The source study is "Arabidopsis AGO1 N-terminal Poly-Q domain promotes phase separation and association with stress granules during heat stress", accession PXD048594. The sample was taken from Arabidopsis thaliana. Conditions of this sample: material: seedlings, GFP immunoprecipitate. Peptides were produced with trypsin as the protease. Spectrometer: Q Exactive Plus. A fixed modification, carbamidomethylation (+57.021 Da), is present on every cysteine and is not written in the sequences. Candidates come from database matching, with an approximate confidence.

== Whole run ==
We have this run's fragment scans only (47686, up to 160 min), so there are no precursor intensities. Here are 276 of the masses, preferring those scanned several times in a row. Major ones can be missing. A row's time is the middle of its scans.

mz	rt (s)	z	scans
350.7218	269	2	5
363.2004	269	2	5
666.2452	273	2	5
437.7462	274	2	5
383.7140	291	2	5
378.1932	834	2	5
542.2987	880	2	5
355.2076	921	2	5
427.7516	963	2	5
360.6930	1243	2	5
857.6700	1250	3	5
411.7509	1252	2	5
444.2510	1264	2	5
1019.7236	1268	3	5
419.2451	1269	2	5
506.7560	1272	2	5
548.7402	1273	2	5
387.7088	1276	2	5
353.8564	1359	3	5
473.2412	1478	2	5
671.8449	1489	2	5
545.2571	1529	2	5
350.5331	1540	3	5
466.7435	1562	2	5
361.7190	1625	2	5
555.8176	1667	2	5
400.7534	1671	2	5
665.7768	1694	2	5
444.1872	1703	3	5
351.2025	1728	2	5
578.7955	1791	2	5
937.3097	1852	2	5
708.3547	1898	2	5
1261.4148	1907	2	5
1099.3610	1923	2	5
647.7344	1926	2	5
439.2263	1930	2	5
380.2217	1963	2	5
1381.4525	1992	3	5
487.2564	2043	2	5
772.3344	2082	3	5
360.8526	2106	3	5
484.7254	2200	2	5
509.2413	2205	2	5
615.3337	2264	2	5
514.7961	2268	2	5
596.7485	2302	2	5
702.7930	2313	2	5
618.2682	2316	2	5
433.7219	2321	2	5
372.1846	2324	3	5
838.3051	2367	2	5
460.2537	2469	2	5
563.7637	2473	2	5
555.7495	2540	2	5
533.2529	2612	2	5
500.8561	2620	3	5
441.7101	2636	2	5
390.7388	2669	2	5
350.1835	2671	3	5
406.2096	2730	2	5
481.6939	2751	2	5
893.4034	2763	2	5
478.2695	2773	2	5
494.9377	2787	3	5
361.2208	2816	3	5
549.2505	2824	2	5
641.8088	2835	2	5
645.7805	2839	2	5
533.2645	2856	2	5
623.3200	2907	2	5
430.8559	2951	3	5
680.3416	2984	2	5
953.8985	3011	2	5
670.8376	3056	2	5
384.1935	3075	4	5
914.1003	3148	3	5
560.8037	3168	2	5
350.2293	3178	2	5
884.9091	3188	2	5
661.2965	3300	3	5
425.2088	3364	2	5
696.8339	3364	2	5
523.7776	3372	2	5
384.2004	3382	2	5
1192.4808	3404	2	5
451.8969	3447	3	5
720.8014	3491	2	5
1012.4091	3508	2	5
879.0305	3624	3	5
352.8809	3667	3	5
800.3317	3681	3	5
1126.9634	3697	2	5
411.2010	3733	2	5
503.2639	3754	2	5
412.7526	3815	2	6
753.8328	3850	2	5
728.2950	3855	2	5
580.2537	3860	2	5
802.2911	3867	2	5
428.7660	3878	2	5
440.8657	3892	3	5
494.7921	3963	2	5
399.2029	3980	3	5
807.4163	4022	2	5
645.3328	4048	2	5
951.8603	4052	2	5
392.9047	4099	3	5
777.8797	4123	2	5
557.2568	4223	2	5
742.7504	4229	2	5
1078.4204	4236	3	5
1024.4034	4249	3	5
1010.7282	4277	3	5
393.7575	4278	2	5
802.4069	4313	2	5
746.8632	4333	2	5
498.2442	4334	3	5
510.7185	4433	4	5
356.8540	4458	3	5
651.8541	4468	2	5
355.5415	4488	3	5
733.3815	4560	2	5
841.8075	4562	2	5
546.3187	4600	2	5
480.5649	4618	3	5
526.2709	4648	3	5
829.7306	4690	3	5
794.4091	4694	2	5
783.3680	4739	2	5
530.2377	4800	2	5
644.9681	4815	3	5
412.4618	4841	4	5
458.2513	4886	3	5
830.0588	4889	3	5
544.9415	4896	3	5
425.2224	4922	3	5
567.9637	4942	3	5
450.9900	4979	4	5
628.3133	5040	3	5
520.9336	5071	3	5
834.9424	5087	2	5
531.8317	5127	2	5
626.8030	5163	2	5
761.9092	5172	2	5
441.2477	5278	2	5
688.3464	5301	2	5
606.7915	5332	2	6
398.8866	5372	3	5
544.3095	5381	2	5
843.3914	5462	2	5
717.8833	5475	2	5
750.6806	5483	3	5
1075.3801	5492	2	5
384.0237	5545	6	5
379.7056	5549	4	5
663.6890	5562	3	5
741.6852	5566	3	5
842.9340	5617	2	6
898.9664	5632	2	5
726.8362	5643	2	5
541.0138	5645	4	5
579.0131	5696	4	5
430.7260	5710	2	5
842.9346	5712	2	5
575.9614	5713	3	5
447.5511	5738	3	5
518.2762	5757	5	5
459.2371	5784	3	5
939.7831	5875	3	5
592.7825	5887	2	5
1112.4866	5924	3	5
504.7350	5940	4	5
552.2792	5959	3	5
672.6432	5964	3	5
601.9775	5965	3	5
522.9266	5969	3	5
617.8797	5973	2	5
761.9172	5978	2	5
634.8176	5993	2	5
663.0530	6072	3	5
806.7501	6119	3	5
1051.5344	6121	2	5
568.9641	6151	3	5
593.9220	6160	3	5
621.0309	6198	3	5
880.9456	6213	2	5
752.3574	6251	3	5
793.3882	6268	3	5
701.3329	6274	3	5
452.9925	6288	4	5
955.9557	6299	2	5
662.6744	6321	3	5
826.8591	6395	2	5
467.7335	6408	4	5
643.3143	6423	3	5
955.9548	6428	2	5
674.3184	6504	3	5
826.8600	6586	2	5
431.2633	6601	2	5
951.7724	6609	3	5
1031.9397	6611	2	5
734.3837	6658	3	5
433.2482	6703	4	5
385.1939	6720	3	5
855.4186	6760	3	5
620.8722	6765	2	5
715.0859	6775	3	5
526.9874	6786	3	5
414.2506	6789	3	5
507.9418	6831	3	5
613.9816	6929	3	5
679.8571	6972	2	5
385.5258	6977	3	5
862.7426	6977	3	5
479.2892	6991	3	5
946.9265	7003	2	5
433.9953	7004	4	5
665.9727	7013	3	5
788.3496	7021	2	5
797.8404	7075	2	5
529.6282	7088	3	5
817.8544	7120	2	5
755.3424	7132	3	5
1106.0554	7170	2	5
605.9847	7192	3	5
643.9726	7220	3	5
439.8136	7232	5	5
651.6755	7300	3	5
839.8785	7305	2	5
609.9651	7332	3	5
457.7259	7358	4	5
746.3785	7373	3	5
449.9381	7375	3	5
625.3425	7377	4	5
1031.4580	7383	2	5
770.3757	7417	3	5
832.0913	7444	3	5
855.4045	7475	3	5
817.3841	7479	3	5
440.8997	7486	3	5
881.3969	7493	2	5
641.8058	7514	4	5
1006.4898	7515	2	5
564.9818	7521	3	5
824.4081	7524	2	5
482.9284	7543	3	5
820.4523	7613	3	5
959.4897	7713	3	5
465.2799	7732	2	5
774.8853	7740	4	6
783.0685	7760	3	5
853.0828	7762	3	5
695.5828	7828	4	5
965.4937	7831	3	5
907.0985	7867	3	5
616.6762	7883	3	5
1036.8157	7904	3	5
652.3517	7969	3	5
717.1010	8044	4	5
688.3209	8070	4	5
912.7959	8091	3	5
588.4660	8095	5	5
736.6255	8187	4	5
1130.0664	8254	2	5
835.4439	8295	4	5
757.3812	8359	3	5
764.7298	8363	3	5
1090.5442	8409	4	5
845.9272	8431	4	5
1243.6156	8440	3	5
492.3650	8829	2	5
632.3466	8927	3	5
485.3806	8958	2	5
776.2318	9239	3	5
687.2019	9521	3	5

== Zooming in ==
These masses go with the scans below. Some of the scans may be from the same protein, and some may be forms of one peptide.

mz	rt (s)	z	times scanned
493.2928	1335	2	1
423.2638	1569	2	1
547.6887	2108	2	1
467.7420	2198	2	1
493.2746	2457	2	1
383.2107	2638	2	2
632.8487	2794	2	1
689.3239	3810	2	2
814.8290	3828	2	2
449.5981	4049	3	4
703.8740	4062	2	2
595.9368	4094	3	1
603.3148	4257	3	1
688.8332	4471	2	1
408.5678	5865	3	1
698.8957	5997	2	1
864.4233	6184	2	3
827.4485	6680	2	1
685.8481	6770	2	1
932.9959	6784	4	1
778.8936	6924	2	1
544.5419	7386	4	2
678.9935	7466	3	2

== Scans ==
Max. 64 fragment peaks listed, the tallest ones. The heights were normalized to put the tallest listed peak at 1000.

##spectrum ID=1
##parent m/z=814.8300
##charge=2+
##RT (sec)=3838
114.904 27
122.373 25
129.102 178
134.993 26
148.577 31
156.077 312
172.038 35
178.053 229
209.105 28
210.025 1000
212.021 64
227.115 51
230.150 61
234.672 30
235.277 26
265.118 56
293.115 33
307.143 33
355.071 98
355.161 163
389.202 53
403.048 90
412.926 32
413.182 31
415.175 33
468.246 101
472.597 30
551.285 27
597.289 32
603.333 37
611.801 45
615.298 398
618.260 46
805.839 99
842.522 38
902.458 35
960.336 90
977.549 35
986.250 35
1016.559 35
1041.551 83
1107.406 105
Top candidate: EYTKFCEEEDAAH, probability 99%
Source protein: Glycine cleavage system H protein 3, mitochondrial (GDH3, Q9LQL0) (or a close relative)
Peak labels:
mz,ion
156.077,y1
227.115,y2
413.182,y4
960.336,y8
1107.406,y9
618.260,y10++
293.115,b2
415.175,b6++
209.105,y2-H2O
265.118,a2
805.839,precursor-H2O++

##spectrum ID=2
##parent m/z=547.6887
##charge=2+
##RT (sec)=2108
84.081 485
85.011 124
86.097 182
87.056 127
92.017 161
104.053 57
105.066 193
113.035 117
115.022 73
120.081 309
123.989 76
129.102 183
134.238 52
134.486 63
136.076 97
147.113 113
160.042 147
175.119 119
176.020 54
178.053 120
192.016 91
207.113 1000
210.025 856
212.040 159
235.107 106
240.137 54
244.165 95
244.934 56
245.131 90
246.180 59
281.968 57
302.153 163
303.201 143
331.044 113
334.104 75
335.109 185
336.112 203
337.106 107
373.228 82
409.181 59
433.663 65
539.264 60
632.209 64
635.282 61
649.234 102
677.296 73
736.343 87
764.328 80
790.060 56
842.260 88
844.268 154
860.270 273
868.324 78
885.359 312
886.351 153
Top candidate: no reliable match

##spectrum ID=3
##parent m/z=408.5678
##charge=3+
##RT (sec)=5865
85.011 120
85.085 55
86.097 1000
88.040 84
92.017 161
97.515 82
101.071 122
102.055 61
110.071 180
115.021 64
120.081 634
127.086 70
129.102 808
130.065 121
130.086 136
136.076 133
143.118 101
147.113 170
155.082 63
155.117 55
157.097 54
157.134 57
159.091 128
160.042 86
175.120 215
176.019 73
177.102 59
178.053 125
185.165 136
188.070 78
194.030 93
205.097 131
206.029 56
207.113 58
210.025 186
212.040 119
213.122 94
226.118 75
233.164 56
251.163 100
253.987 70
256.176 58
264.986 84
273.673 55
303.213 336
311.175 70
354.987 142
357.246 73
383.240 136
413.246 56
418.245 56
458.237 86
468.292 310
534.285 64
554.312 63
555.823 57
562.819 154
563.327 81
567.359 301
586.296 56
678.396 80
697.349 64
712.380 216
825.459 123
Top candidate: VGNKLFFDKR, probability 99%
Source protein: Eukaryotic translation initiation factor 3 subunit D (TIF3D1, P56820)
Peak labels:
mz,ion
175.120,y1
303.213,y2
418.245,y3
712.380,y5
825.459,y6
562.819,y9++
157.097,b2
554.312,y9-NH3++
129.102,a2
86.097,L/I immonium
88.040,D immonium
120.081,F immonium

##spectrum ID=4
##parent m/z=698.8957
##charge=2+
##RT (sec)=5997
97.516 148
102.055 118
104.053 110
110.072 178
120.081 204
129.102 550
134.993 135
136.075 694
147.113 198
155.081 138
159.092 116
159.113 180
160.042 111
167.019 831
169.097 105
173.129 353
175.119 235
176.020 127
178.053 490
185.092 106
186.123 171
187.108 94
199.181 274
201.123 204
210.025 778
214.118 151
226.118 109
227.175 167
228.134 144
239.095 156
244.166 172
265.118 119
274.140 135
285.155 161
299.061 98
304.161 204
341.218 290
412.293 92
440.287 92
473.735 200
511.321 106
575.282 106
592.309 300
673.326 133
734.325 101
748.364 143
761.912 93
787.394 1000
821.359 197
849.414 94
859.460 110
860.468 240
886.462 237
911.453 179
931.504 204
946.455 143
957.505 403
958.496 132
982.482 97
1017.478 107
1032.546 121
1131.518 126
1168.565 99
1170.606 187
Top candidate: LINVAVPGTIDER, probability 99%
Source protein: Fimbrin-5 (FIM5, Q9FKI0) (or a close relative)
Peak labels:
mz,ion
175.119,y1
304.161,y2
787.394,y7
886.462,y8
957.505,y9
1170.606,y11
227.175,b2
341.218,b3
440.287,b4
511.321,b5
199.181,a2
412.293,a4
285.155,int(NVA)
102.055,E immonium

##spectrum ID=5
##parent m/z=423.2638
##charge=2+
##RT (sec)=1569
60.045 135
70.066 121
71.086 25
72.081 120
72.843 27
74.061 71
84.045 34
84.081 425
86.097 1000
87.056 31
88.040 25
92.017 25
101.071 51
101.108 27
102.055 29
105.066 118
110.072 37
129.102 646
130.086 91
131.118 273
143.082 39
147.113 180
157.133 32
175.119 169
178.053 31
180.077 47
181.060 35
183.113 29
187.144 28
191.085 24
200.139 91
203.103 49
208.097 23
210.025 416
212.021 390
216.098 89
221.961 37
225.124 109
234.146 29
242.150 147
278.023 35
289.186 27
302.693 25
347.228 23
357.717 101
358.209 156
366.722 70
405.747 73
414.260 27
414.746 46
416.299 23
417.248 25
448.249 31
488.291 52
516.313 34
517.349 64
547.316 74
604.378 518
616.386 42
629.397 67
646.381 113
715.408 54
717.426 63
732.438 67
Top candidate: KAVVSSVR, probability 90%
Source protein: Casein kinase 1-like protein 8 (CKL8, Q9LSX4)
Peak labels:
mz,ion
175.119,y1
448.249,y4
547.316,y5
646.381,y6
717.426,y7
200.139,b2
183.113,b2-NH3
101.108,a1
414.260,precursor-H2O++
414.746,precursor-NH3++
60.045,S immonium
72.081,V immonium
84.081,K-NH3 immonium

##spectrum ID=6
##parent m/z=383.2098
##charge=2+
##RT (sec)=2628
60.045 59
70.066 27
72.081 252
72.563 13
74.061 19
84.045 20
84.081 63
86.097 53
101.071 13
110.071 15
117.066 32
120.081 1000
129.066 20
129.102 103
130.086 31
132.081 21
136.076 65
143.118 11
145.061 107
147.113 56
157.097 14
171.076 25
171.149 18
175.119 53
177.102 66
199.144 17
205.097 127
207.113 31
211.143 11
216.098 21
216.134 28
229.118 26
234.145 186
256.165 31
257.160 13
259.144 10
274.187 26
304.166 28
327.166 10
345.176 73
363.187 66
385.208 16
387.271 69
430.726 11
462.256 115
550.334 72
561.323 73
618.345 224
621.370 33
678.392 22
Top candidate: FGVVESK, probability 99%
Source protein: Elongation factor 2 (LOS1, Q9ASR1)
Peak labels:
mz,ion
147.113,y1
234.145,y2
363.187,y3
462.256,y4
561.323,y5
618.345,y6
205.097,b2
304.166,b3
129.102,y1-H2O
130.086,y1-NH3
216.134,y2-H2O
345.176,y3-H2O
177.102,a2
157.097,int(GV)
171.149,int(VV-CO)
199.144,int(VV)
229.118,int(VE)
256.165,int(GVV)
385.208,int(GVVE)
60.045,S immonium
72.081,V immonium
84.045,E-H2O immonium
84.081,K-NH3 immonium
120.081,F immonium

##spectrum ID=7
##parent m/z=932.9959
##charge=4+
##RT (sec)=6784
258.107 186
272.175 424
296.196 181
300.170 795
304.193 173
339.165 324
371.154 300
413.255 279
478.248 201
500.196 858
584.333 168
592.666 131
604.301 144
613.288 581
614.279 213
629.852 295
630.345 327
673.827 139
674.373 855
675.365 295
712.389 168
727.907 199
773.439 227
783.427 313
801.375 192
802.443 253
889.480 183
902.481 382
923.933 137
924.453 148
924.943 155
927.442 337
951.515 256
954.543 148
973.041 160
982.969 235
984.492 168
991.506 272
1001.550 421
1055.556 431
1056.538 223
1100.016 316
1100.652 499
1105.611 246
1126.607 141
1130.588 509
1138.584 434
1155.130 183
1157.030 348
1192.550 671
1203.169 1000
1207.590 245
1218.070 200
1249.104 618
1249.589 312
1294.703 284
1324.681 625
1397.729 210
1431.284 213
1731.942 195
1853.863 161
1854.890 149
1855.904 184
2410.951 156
Top candidate: [Acetyl]-AQEEIQKPTASVPVVKEETPAPVKEVEVPVTTEK, probability 90%
Source protein: Patellin-2 (PATL2, Q56ZI2)
Peak labels:
mz,ion
478.248,y4
674.373,y6
773.439,y7
902.481,y8
1001.550,y9
1130.588,y10
629.852,y11++
727.907,y13++
991.506,y18++
1055.556,y19++
1203.169,y22++
802.443,y22+++
371.154,b3
500.196,b4
613.288,b5
1138.584,b10
1324.681,b12
1207.590,b11-H2O
604.301,b11-H2O++
258.107,int(QE)
296.196,int(VPV)

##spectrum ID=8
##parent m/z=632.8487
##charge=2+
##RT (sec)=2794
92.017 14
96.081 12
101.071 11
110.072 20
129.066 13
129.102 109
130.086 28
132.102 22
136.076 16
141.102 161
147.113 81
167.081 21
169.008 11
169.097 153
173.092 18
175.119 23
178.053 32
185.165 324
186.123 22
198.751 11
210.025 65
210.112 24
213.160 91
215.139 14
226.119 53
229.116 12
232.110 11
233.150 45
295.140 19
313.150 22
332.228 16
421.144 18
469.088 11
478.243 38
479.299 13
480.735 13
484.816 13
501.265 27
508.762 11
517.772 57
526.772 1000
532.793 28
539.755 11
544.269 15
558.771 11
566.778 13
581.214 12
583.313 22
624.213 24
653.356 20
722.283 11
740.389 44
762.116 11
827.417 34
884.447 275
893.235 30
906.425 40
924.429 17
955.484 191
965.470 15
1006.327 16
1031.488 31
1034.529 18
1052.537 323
Top candidate: VIPAGSSSSFGKK, probability 99%
Source protein: Small ribosomal subunit protein uS17z (RPS11A, P16181)
Peak labels:
mz,ion
147.113,y1
332.228,y3
479.299,y4
653.356,y6
740.389,y7
827.417,y8
884.447,y9
955.484,y10
478.243,y10++
1052.537,y11
526.772,y11++
583.313,y12++
213.160,b2
129.102,y1-H2O
130.086,y1-NH3
1034.529,y11-H2O
517.772,y11-H2O++
185.165,a2
101.071,int(AG-CO)
129.066,int(AG)
141.102,int(PA-CO)
169.097,int(PA)
186.123,int(GK)
226.119,int(PAG)
313.150,int(PAGS)

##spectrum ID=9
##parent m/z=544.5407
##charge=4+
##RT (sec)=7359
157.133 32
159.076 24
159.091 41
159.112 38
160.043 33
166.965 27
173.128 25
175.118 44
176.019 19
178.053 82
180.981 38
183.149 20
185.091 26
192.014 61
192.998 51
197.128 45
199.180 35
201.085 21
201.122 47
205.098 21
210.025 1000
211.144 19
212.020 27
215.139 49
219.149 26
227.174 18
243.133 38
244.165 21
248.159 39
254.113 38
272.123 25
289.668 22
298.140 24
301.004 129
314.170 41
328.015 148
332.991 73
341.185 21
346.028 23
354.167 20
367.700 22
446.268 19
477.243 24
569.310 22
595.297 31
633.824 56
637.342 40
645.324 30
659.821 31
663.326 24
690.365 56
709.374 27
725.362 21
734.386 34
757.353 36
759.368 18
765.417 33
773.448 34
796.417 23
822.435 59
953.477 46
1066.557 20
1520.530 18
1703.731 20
Top candidate: VKPSSPAELEALMGPKEYTK, probability 90%
Source protein: Glycine cleavage system H protein 3, mitochondrial (GDH3, Q9LQL0)
Peak labels:
mz,ion
248.159,y2
765.417,y6
822.435,y7
953.477,y8
477.243,y8++
1066.557,y9
569.310,y10++
633.824,y11++
690.365,y12++
796.417,b8
211.144,b2-NH3
289.668,b6-H2O++

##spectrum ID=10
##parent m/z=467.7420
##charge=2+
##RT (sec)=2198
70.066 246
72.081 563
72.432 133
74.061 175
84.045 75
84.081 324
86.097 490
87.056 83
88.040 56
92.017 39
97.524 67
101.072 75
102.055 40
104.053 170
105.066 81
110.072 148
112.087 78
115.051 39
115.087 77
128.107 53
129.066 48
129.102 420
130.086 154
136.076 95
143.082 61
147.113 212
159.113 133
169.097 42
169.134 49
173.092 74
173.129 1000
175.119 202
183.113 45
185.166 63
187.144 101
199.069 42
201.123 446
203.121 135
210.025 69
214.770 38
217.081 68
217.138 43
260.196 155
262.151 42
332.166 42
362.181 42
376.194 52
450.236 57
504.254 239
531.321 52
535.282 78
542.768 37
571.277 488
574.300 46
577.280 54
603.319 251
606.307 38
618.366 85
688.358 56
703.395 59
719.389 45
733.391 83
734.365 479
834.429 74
Top candidate: SIMVQNSR, probability 99%
Source protein: Outer envelope protein 80, chloroplastic (OEP80, Q9C5J8)
Peak labels:
mz,ion
175.119,y1
262.151,y2
376.194,y3
504.254,y4
603.319,y5
734.365,y6
201.123,b2
332.166,b3
183.113,b2-H2O
173.129,a2
72.081,V immonium
84.045,Q-NH3 immonium
86.097,L/I immonium
87.056,N immonium
101.072,Q immonium
104.053,M immonium
112.087,R-NH3 immonium

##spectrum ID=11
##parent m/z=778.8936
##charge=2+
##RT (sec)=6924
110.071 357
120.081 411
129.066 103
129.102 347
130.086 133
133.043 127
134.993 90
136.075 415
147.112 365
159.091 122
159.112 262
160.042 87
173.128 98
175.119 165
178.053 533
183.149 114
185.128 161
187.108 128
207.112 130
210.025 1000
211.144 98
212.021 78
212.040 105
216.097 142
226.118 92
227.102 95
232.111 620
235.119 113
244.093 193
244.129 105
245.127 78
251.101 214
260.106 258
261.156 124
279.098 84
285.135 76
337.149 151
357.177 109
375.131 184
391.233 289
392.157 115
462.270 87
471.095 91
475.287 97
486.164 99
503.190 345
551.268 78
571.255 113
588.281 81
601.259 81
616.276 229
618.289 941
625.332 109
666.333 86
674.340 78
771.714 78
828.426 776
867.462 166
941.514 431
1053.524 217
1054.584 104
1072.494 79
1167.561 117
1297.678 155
Top candidate: CVDQILPLPENMK, probability 98%
Source protein: Protein EMBRYO DEFECTIVE 514 (EMB514, Q8L557)
Peak labels:
mz,ion
147.112,y1
618.289,y5
828.426,y7
941.514,y8
1054.584,y9
1297.678,y11
260.106,b2
375.131,b3
503.190,b4
616.276,b5
129.102,y1-H2O
130.086,y1-NH3
601.259,y5-NH3
486.164,b4-NH3
133.043,a1
232.111,a2
588.281,a5
357.177,int(DQI)

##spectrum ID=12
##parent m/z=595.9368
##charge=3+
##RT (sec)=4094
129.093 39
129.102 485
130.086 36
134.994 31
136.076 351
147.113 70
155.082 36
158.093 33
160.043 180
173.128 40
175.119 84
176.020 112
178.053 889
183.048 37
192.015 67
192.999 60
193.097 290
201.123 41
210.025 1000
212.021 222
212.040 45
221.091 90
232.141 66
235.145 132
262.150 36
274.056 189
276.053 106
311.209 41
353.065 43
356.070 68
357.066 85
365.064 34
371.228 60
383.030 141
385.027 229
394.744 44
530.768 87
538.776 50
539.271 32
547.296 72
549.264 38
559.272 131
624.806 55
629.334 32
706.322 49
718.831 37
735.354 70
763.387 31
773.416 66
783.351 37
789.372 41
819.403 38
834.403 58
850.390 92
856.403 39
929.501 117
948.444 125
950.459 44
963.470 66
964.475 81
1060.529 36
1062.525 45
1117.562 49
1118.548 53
Top candidate: GYESTMGPIDESKESR, probability 99%
Source protein: Subtilisin-like protease SBT1.7 (SBT1.7, O65351)
Peak labels:
mz,ion
175.119,y1
262.150,y2
735.354,y6
850.390,y7
963.470,y8
1060.529,y9
530.768,y9++
1117.562,y10
559.272,y10++
624.806,y11++
718.831,y13++
783.351,y14++
221.091,b2
158.093,y1-NH3
193.097,a2
136.076,Y immonium

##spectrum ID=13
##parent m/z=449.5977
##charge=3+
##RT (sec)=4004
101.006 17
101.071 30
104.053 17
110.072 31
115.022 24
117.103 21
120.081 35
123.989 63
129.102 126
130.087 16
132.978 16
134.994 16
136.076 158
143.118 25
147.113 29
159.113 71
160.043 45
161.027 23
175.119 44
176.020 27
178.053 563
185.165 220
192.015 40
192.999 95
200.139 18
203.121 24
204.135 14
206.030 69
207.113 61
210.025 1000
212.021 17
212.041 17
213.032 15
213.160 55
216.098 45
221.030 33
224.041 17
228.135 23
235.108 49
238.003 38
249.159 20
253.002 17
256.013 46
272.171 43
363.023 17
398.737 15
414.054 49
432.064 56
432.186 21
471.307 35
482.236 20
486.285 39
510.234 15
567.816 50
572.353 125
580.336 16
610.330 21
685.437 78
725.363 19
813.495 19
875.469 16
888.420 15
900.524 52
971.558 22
Top candidate: VIYASQITAKPR, probability 99%
Source protein: Elongation factor 2 (LOS1, Q9ASR1)
Peak labels:
mz,ion
175.119,y1
272.171,y2
471.307,y4
572.353,y5
685.437,y6
813.495,y7
900.524,y8
971.558,y9
486.285,y9++
567.816,y10++
213.160,b2
398.737,y7-NH3++
185.165,a2
101.071,Q immonium
136.076,Y immonium

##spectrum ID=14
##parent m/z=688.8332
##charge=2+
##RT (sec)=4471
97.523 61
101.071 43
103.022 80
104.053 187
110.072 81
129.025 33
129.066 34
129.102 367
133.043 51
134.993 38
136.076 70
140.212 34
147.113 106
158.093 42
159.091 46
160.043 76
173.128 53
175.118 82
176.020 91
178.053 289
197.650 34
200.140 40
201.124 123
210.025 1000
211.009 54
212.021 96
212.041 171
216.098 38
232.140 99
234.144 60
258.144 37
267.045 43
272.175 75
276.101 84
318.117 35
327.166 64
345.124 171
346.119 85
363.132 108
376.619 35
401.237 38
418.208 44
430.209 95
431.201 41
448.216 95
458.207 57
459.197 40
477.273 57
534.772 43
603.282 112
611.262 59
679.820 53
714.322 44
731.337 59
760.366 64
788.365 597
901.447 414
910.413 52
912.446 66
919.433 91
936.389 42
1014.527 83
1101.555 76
Top candidate: SGMSILGQGQGEGR, probability 99%
Source protein: Multiple organellar RNA editing factor 4, mitochondrial (MORF4, O48582)
Peak labels:
mz,ion
175.118,y1
232.140,y2
418.208,y4
603.282,y6
731.337,y7
788.365,y8
901.447,y9
1014.527,y10
1101.555,y11
276.101,b3
363.132,b4
158.093,y1-NH3
714.322,y7-NH3
345.124,b4-H2O
458.207,b5-H2O
679.820,precursor-H2O++
101.071,Q immonium
104.053,M immonium

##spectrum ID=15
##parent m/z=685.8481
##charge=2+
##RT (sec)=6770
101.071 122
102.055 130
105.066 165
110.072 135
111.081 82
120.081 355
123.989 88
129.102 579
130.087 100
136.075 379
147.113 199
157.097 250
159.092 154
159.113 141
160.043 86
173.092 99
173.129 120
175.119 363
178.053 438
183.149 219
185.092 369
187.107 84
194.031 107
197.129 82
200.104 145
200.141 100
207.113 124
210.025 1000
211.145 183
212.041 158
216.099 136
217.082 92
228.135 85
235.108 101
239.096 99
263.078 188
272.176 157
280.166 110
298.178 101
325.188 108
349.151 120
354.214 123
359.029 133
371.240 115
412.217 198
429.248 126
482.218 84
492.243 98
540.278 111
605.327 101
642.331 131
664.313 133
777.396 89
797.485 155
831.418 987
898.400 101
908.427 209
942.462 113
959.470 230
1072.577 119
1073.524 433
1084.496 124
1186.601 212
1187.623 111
Top candidate: SPLNQPELWMR, probability 99%
Source protein: PAP/OAS1 substrate-binding domain superfamily (AN1_LOCUS15522, A0A654FEX3)
Peak labels:
mz,ion
175.119,y1
492.243,y3
605.327,y4
831.418,y6
959.470,y7
1073.524,y8
1186.601,y9
642.331,y10++
185.092,b2
298.178,b3
412.217,b4
540.278,b5
942.462,y7-NH3
280.166,b3-H2O
157.097,a2
325.188,int(PLN)
101.071,Q immonium
102.055,E immonium
159.092,W immonium

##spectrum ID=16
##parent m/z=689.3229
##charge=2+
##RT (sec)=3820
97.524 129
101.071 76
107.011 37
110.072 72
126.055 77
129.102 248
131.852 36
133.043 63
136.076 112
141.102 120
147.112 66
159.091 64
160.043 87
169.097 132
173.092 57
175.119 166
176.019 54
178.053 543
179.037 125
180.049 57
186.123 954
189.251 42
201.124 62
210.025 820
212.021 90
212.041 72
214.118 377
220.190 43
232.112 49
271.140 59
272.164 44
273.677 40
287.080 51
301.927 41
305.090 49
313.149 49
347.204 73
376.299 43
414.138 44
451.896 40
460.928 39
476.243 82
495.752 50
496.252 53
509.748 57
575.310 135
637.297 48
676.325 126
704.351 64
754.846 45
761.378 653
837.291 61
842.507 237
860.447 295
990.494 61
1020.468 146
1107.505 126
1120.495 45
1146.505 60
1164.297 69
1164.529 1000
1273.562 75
Top candidate: NVGSCVGEVETAR, probability 99%
Source protein: Glutamyl-tRNA reductase 1, chloroplastic (HEMA1, P42804)
Peak labels:
mz,ion
175.119,y1
347.204,y3
476.243,y4
575.310,y5
704.351,y6
761.378,y7
860.447,y8
1020.468,y9
1107.505,y10
1164.529,y11
214.118,b2
271.140,b3
186.123,a2
173.092,int(TA)
287.080,int(GSC-H2O)
305.090,int(GSC)
133.043,C(cam) immonium

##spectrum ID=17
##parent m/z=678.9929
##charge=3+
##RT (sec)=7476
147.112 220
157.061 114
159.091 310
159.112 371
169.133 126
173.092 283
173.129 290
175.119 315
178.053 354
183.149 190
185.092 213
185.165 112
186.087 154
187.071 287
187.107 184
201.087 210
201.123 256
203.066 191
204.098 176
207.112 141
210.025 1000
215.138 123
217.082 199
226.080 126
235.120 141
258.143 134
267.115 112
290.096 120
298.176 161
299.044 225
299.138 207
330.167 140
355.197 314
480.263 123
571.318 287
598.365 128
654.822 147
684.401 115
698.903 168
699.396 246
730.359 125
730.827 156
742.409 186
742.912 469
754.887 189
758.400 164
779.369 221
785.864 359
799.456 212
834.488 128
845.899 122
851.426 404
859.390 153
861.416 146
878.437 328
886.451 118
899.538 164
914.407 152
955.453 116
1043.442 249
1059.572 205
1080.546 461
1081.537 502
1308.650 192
Top candidate: AEYYSITDEEALEAFKR, probability 45%
Source protein: Tryptophan synthase beta chain 1, chloroplastic (TSB1, P14671), if the peptide is right
Peak labels:
mz,ion
175.119,y1
834.488,y7
1308.650,y11
654.822,y11++
754.887,y13++
201.087,b2
173.092,a2

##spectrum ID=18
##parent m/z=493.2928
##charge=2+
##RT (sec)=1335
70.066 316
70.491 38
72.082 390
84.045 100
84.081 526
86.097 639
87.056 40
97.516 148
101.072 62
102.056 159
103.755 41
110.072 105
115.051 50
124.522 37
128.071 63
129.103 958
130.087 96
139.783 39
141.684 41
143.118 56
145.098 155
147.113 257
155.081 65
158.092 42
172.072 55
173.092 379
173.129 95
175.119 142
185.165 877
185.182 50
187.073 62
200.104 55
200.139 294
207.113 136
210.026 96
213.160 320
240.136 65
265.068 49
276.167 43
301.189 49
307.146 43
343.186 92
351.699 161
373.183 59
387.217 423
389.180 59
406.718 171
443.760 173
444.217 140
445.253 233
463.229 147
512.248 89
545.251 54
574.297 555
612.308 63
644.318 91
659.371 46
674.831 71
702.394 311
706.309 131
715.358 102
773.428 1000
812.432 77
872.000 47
Top candidate: VIAKEAAQR, probability 99%
Source protein: Large ribosomal subunit protein eL8z (RPL7AA, P49692) (or a close relative)
Peak labels:
mz,ion
175.119,y1
445.253,y4
574.297,y5
702.394,y6
351.699,y6++
773.428,y7
387.217,y7++
443.760,y8++
213.160,b2
158.092,y1-NH3
343.186,y6-NH3++
185.165,a2
200.104,int(AQ)
200.139,int(AK)
72.082,V immonium
84.045,E-H2O immonium
84.081,K-NH3 immonium
86.097,L/I immonium
101.072,Q immonium
102.056,E immonium

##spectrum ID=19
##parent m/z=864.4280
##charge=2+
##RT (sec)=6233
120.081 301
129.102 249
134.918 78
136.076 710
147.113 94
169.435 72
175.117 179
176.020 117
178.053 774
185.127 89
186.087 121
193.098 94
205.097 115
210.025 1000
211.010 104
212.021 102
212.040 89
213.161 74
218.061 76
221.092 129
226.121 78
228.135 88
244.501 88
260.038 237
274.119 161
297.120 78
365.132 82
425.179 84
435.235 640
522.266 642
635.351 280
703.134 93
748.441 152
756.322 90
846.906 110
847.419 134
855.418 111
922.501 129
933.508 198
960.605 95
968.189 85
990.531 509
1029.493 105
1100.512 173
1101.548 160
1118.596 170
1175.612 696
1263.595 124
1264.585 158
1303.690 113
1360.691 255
Top candidate: FGYGQGQGGQLLSPYR, probability 99%
Source protein: Multiple organellar RNA editing factor 4, mitochondrial (MORF4, O48582)
Peak labels:
mz,ion
175.117,y1
435.235,y3
522.266,y4
635.351,y5
748.441,y6
933.508,y8
990.531,y9
1118.596,y10
1175.612,y11
1303.690,y12
1360.691,y13
205.097,b2
425.179,b4
1101.548,y10-NH3
855.418,precursor-H2O++
186.087,int(GQ)
193.098,int(GY-CO)
221.092,int(GY)
120.081,F immonium
136.076,Y immonium

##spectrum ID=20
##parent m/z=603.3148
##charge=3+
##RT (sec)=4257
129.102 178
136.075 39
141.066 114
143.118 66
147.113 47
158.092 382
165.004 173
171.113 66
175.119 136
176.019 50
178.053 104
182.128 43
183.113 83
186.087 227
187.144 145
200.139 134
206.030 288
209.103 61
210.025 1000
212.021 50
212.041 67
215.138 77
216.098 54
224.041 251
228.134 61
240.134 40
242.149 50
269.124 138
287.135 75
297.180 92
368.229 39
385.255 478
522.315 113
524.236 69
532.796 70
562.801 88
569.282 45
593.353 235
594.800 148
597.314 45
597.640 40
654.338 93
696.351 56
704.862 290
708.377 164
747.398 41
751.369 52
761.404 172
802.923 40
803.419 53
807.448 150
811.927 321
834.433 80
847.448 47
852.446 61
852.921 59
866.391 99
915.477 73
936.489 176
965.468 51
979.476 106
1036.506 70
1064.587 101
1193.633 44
Top candidate: NATLTNEKEVDAHPIR, probability 70%; else NATLTNEKEVDAHPLR, probability 25%
I/L variants: identical fragment masses.
Source protein: Elongation factor 2 (LOS1, Q9ASR1)
Peak labels for the first candidate:
mz,ion
175.119,y1
385.255,y3
522.315,y4
593.353,y5
297.180,y5++
708.377,y6
807.448,y7
936.489,y8
1064.587,y9
532.796,y9++
1193.633,y10
597.314,y10++
654.338,y11++
704.862,y12++
761.404,y13++
811.927,y14++
847.448,y15++
186.087,b2
287.135,b3
368.229,y3-NH3
696.351,y12-NH3++
802.923,y14-H2O++
803.419,y14-NH3++
269.124,b3-H2O
158.092,a2
597.640,precursor-NH3+++
187.144,int(TL-CO)
209.103,int(AH)
215.138,int(TL)
216.098,int(TN)

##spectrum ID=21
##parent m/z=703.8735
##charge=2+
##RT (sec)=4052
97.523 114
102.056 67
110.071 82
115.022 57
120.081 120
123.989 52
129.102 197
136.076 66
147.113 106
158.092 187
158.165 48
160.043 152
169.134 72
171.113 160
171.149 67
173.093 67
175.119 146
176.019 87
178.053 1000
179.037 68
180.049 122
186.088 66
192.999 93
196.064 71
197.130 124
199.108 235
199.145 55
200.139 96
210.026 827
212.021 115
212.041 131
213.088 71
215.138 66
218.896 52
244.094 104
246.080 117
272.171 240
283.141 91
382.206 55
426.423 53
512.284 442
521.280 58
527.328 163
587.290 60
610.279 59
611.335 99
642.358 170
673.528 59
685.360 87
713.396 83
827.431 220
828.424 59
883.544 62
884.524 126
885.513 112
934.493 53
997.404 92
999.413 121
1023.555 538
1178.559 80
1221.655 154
Top candidate: NAPTPVNAN[Deamidated]GVVPR, probability 99%
Source protein: PAP/OAS1 substrate-binding domain superfamily (AN1_LOCUS15522, A0A654FEX3)
Peak labels:
mz,ion
175.119,y1
272.171,y2
527.328,y5
642.358,y6
713.396,y7
827.431,y8
1023.555,y10
512.284,y10++
1221.655,y12
611.335,y12++
186.088,b2
283.141,b3
158.092,a2
244.094,int(AN[Deamidated]G)
382.206,int(PVNA)

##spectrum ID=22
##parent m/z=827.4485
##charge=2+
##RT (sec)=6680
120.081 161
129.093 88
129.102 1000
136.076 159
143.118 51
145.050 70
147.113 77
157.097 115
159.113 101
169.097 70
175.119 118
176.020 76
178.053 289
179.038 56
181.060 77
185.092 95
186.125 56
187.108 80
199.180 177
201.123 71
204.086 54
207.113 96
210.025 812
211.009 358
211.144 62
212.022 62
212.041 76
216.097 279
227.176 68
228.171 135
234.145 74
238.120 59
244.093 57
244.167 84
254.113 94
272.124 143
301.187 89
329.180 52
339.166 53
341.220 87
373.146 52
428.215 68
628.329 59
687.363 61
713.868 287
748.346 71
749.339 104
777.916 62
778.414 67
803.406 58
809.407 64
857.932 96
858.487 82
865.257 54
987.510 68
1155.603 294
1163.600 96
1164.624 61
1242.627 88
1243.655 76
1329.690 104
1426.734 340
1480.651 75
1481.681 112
Top candidate: VKPSSPAELEALMGPK, probability 99%
Source protein: Glycine cleavage system H protein 3, mitochondrial (GDH3, Q9LQL0)
Peak labels:
mz,ion
147.113,y1
244.167,y2
301.187,y3
858.487,y8
987.510,y9
1155.603,y11
1242.627,y12
1329.690,y13
1426.734,y14
713.868,y14++
777.916,y15++
228.171,b2
129.102,y1-H2O
211.144,b2-NH3
778.414,b8-H2O
254.113,int(PSS-H2O)
272.124,int(PSS)

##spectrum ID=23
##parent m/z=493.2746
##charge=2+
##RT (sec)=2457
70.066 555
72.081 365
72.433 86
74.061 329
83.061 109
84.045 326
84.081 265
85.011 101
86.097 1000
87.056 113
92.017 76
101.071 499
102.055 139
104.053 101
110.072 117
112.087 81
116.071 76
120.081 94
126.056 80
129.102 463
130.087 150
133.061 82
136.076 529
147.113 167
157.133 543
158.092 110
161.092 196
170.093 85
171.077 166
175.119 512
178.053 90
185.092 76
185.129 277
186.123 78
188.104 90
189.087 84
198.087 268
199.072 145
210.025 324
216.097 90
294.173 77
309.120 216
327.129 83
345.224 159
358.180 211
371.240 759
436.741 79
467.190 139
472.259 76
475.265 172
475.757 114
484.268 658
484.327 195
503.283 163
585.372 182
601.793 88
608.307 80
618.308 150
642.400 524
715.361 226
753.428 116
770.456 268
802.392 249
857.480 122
Top candidate: QSQGTLPVR, probability 99%
Source protein: Multiple organellar RNA editing factor 4, mitochondrial (MORF4, O48582)
Peak labels:
mz,ion
175.119,y1
371.240,y3
484.327,y4
585.372,y5
642.400,y6
770.456,y7
857.480,y8
216.097,b2
158.092,y1-NH3
753.428,y7-NH3
198.087,b2-H2O
199.072,b2-NH3
327.129,b3-NH3
101.071,a1
188.104,a2
484.268,precursor-H2O++
70.066,P immonium
72.081,V immonium
74.061,T immonium
84.045,Q-NH3 immonium
86.097,L/I immonium
112.087,R-NH3 immonium
Further peaks fit a co-eluting peptide: ALSPDVQEK (2+), giving y1 147.113, b2 185.129, y4 503.283, y5 618.308, y6 715.361, y7 802.392

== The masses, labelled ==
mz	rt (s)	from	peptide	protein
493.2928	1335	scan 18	VIAKEAAQR	RPL7AA (or a close relative)
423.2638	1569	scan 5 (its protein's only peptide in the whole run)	KAVVSSVR	CKL8 (rests on one peptide)
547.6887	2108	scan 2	unknown	-
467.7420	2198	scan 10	SIMVQNSR	OEP80
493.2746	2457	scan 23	QSQGTLPVR	MORF4
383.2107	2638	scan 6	FGVVESK	LOS1
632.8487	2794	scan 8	VIPAGSSSSFGKK	RPS11A
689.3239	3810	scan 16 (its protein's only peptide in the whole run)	NVGSCVGEVETAR	HEMA1 (rests on one peptide)
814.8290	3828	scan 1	EYTKFCEEEDAAH	GDH3 (or a close relative)
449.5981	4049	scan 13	VIYASQITAKPR	LOS1
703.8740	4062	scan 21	NAPTPVNAN[Deamidated]GVVPR	PAP/OAS1 substrate-binding domain superfamily (A0A654FEX3)
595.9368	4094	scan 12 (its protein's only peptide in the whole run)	GYESTMGPIDESKESR	SBT1.7 (rests on one peptide)
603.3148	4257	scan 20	NATLTNEKEVDAHPIR (I or L uncertain)	LOS1
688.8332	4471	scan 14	SGMSILGQGQGEGR	MORF4
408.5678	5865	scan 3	VGNKLFFDKR	TIF3D1
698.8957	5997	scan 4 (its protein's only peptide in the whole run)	LINVAVPGTIDER	FIM5 (or a close relative) (rests on one peptide)
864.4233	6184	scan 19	FGYGQGQGGQLLSPYR	MORF4
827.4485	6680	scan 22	VKPSSPAELEALMGPK	GDH3
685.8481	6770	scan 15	SPLNQPELWMR	PAP/OAS1 substrate-binding domain superfamily (A0A654FEX3)
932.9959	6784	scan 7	[Acetyl]-AQEEIQKPTASVPVVKEETPAPVKEVEVPVTTEK	PATL2
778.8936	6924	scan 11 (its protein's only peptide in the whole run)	CVDQILPLPENMK	EMB514 (rests on one peptide)
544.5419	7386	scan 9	VKPSSPAELEALMGPKEYTK	GDH3
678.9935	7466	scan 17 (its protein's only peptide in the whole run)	AEYYSITDEEALEAFKR (only a guess)	TSB1, if the peptide is right (rests on one peptide)

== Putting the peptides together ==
- Scans 1, 9 and 22: 3 peptides of Glycine cleavage system H protein 3, mitochondrial (GDH3, Q9LQL0). These scans cover residues 138-166 of its 166 residues. 1 of the peptides could also come from a close relative.
- Scans 6, 13 and 20: 3 peptides of Elongation factor 2 (LOS1, Q9ASR1). These scans cover residues 233-239, 464-479 and 713-724 of its 843 residues.
- Scans 14, 19 and 23: 3 peptides of Multiple organellar RNA editing factor 4, mitochondrial (MORF4, O48582). These scans cover residues 254-267, 290-298 and 439-454 of its 723 residues.
- Scans 15 and 21: 2 peptides of PAP/OAS1 substrate-binding domain superfamily (AN1_LOCUS15522, A0A654FEX3). These scans cover residues 26-36 and 635-648 of its 829 residues.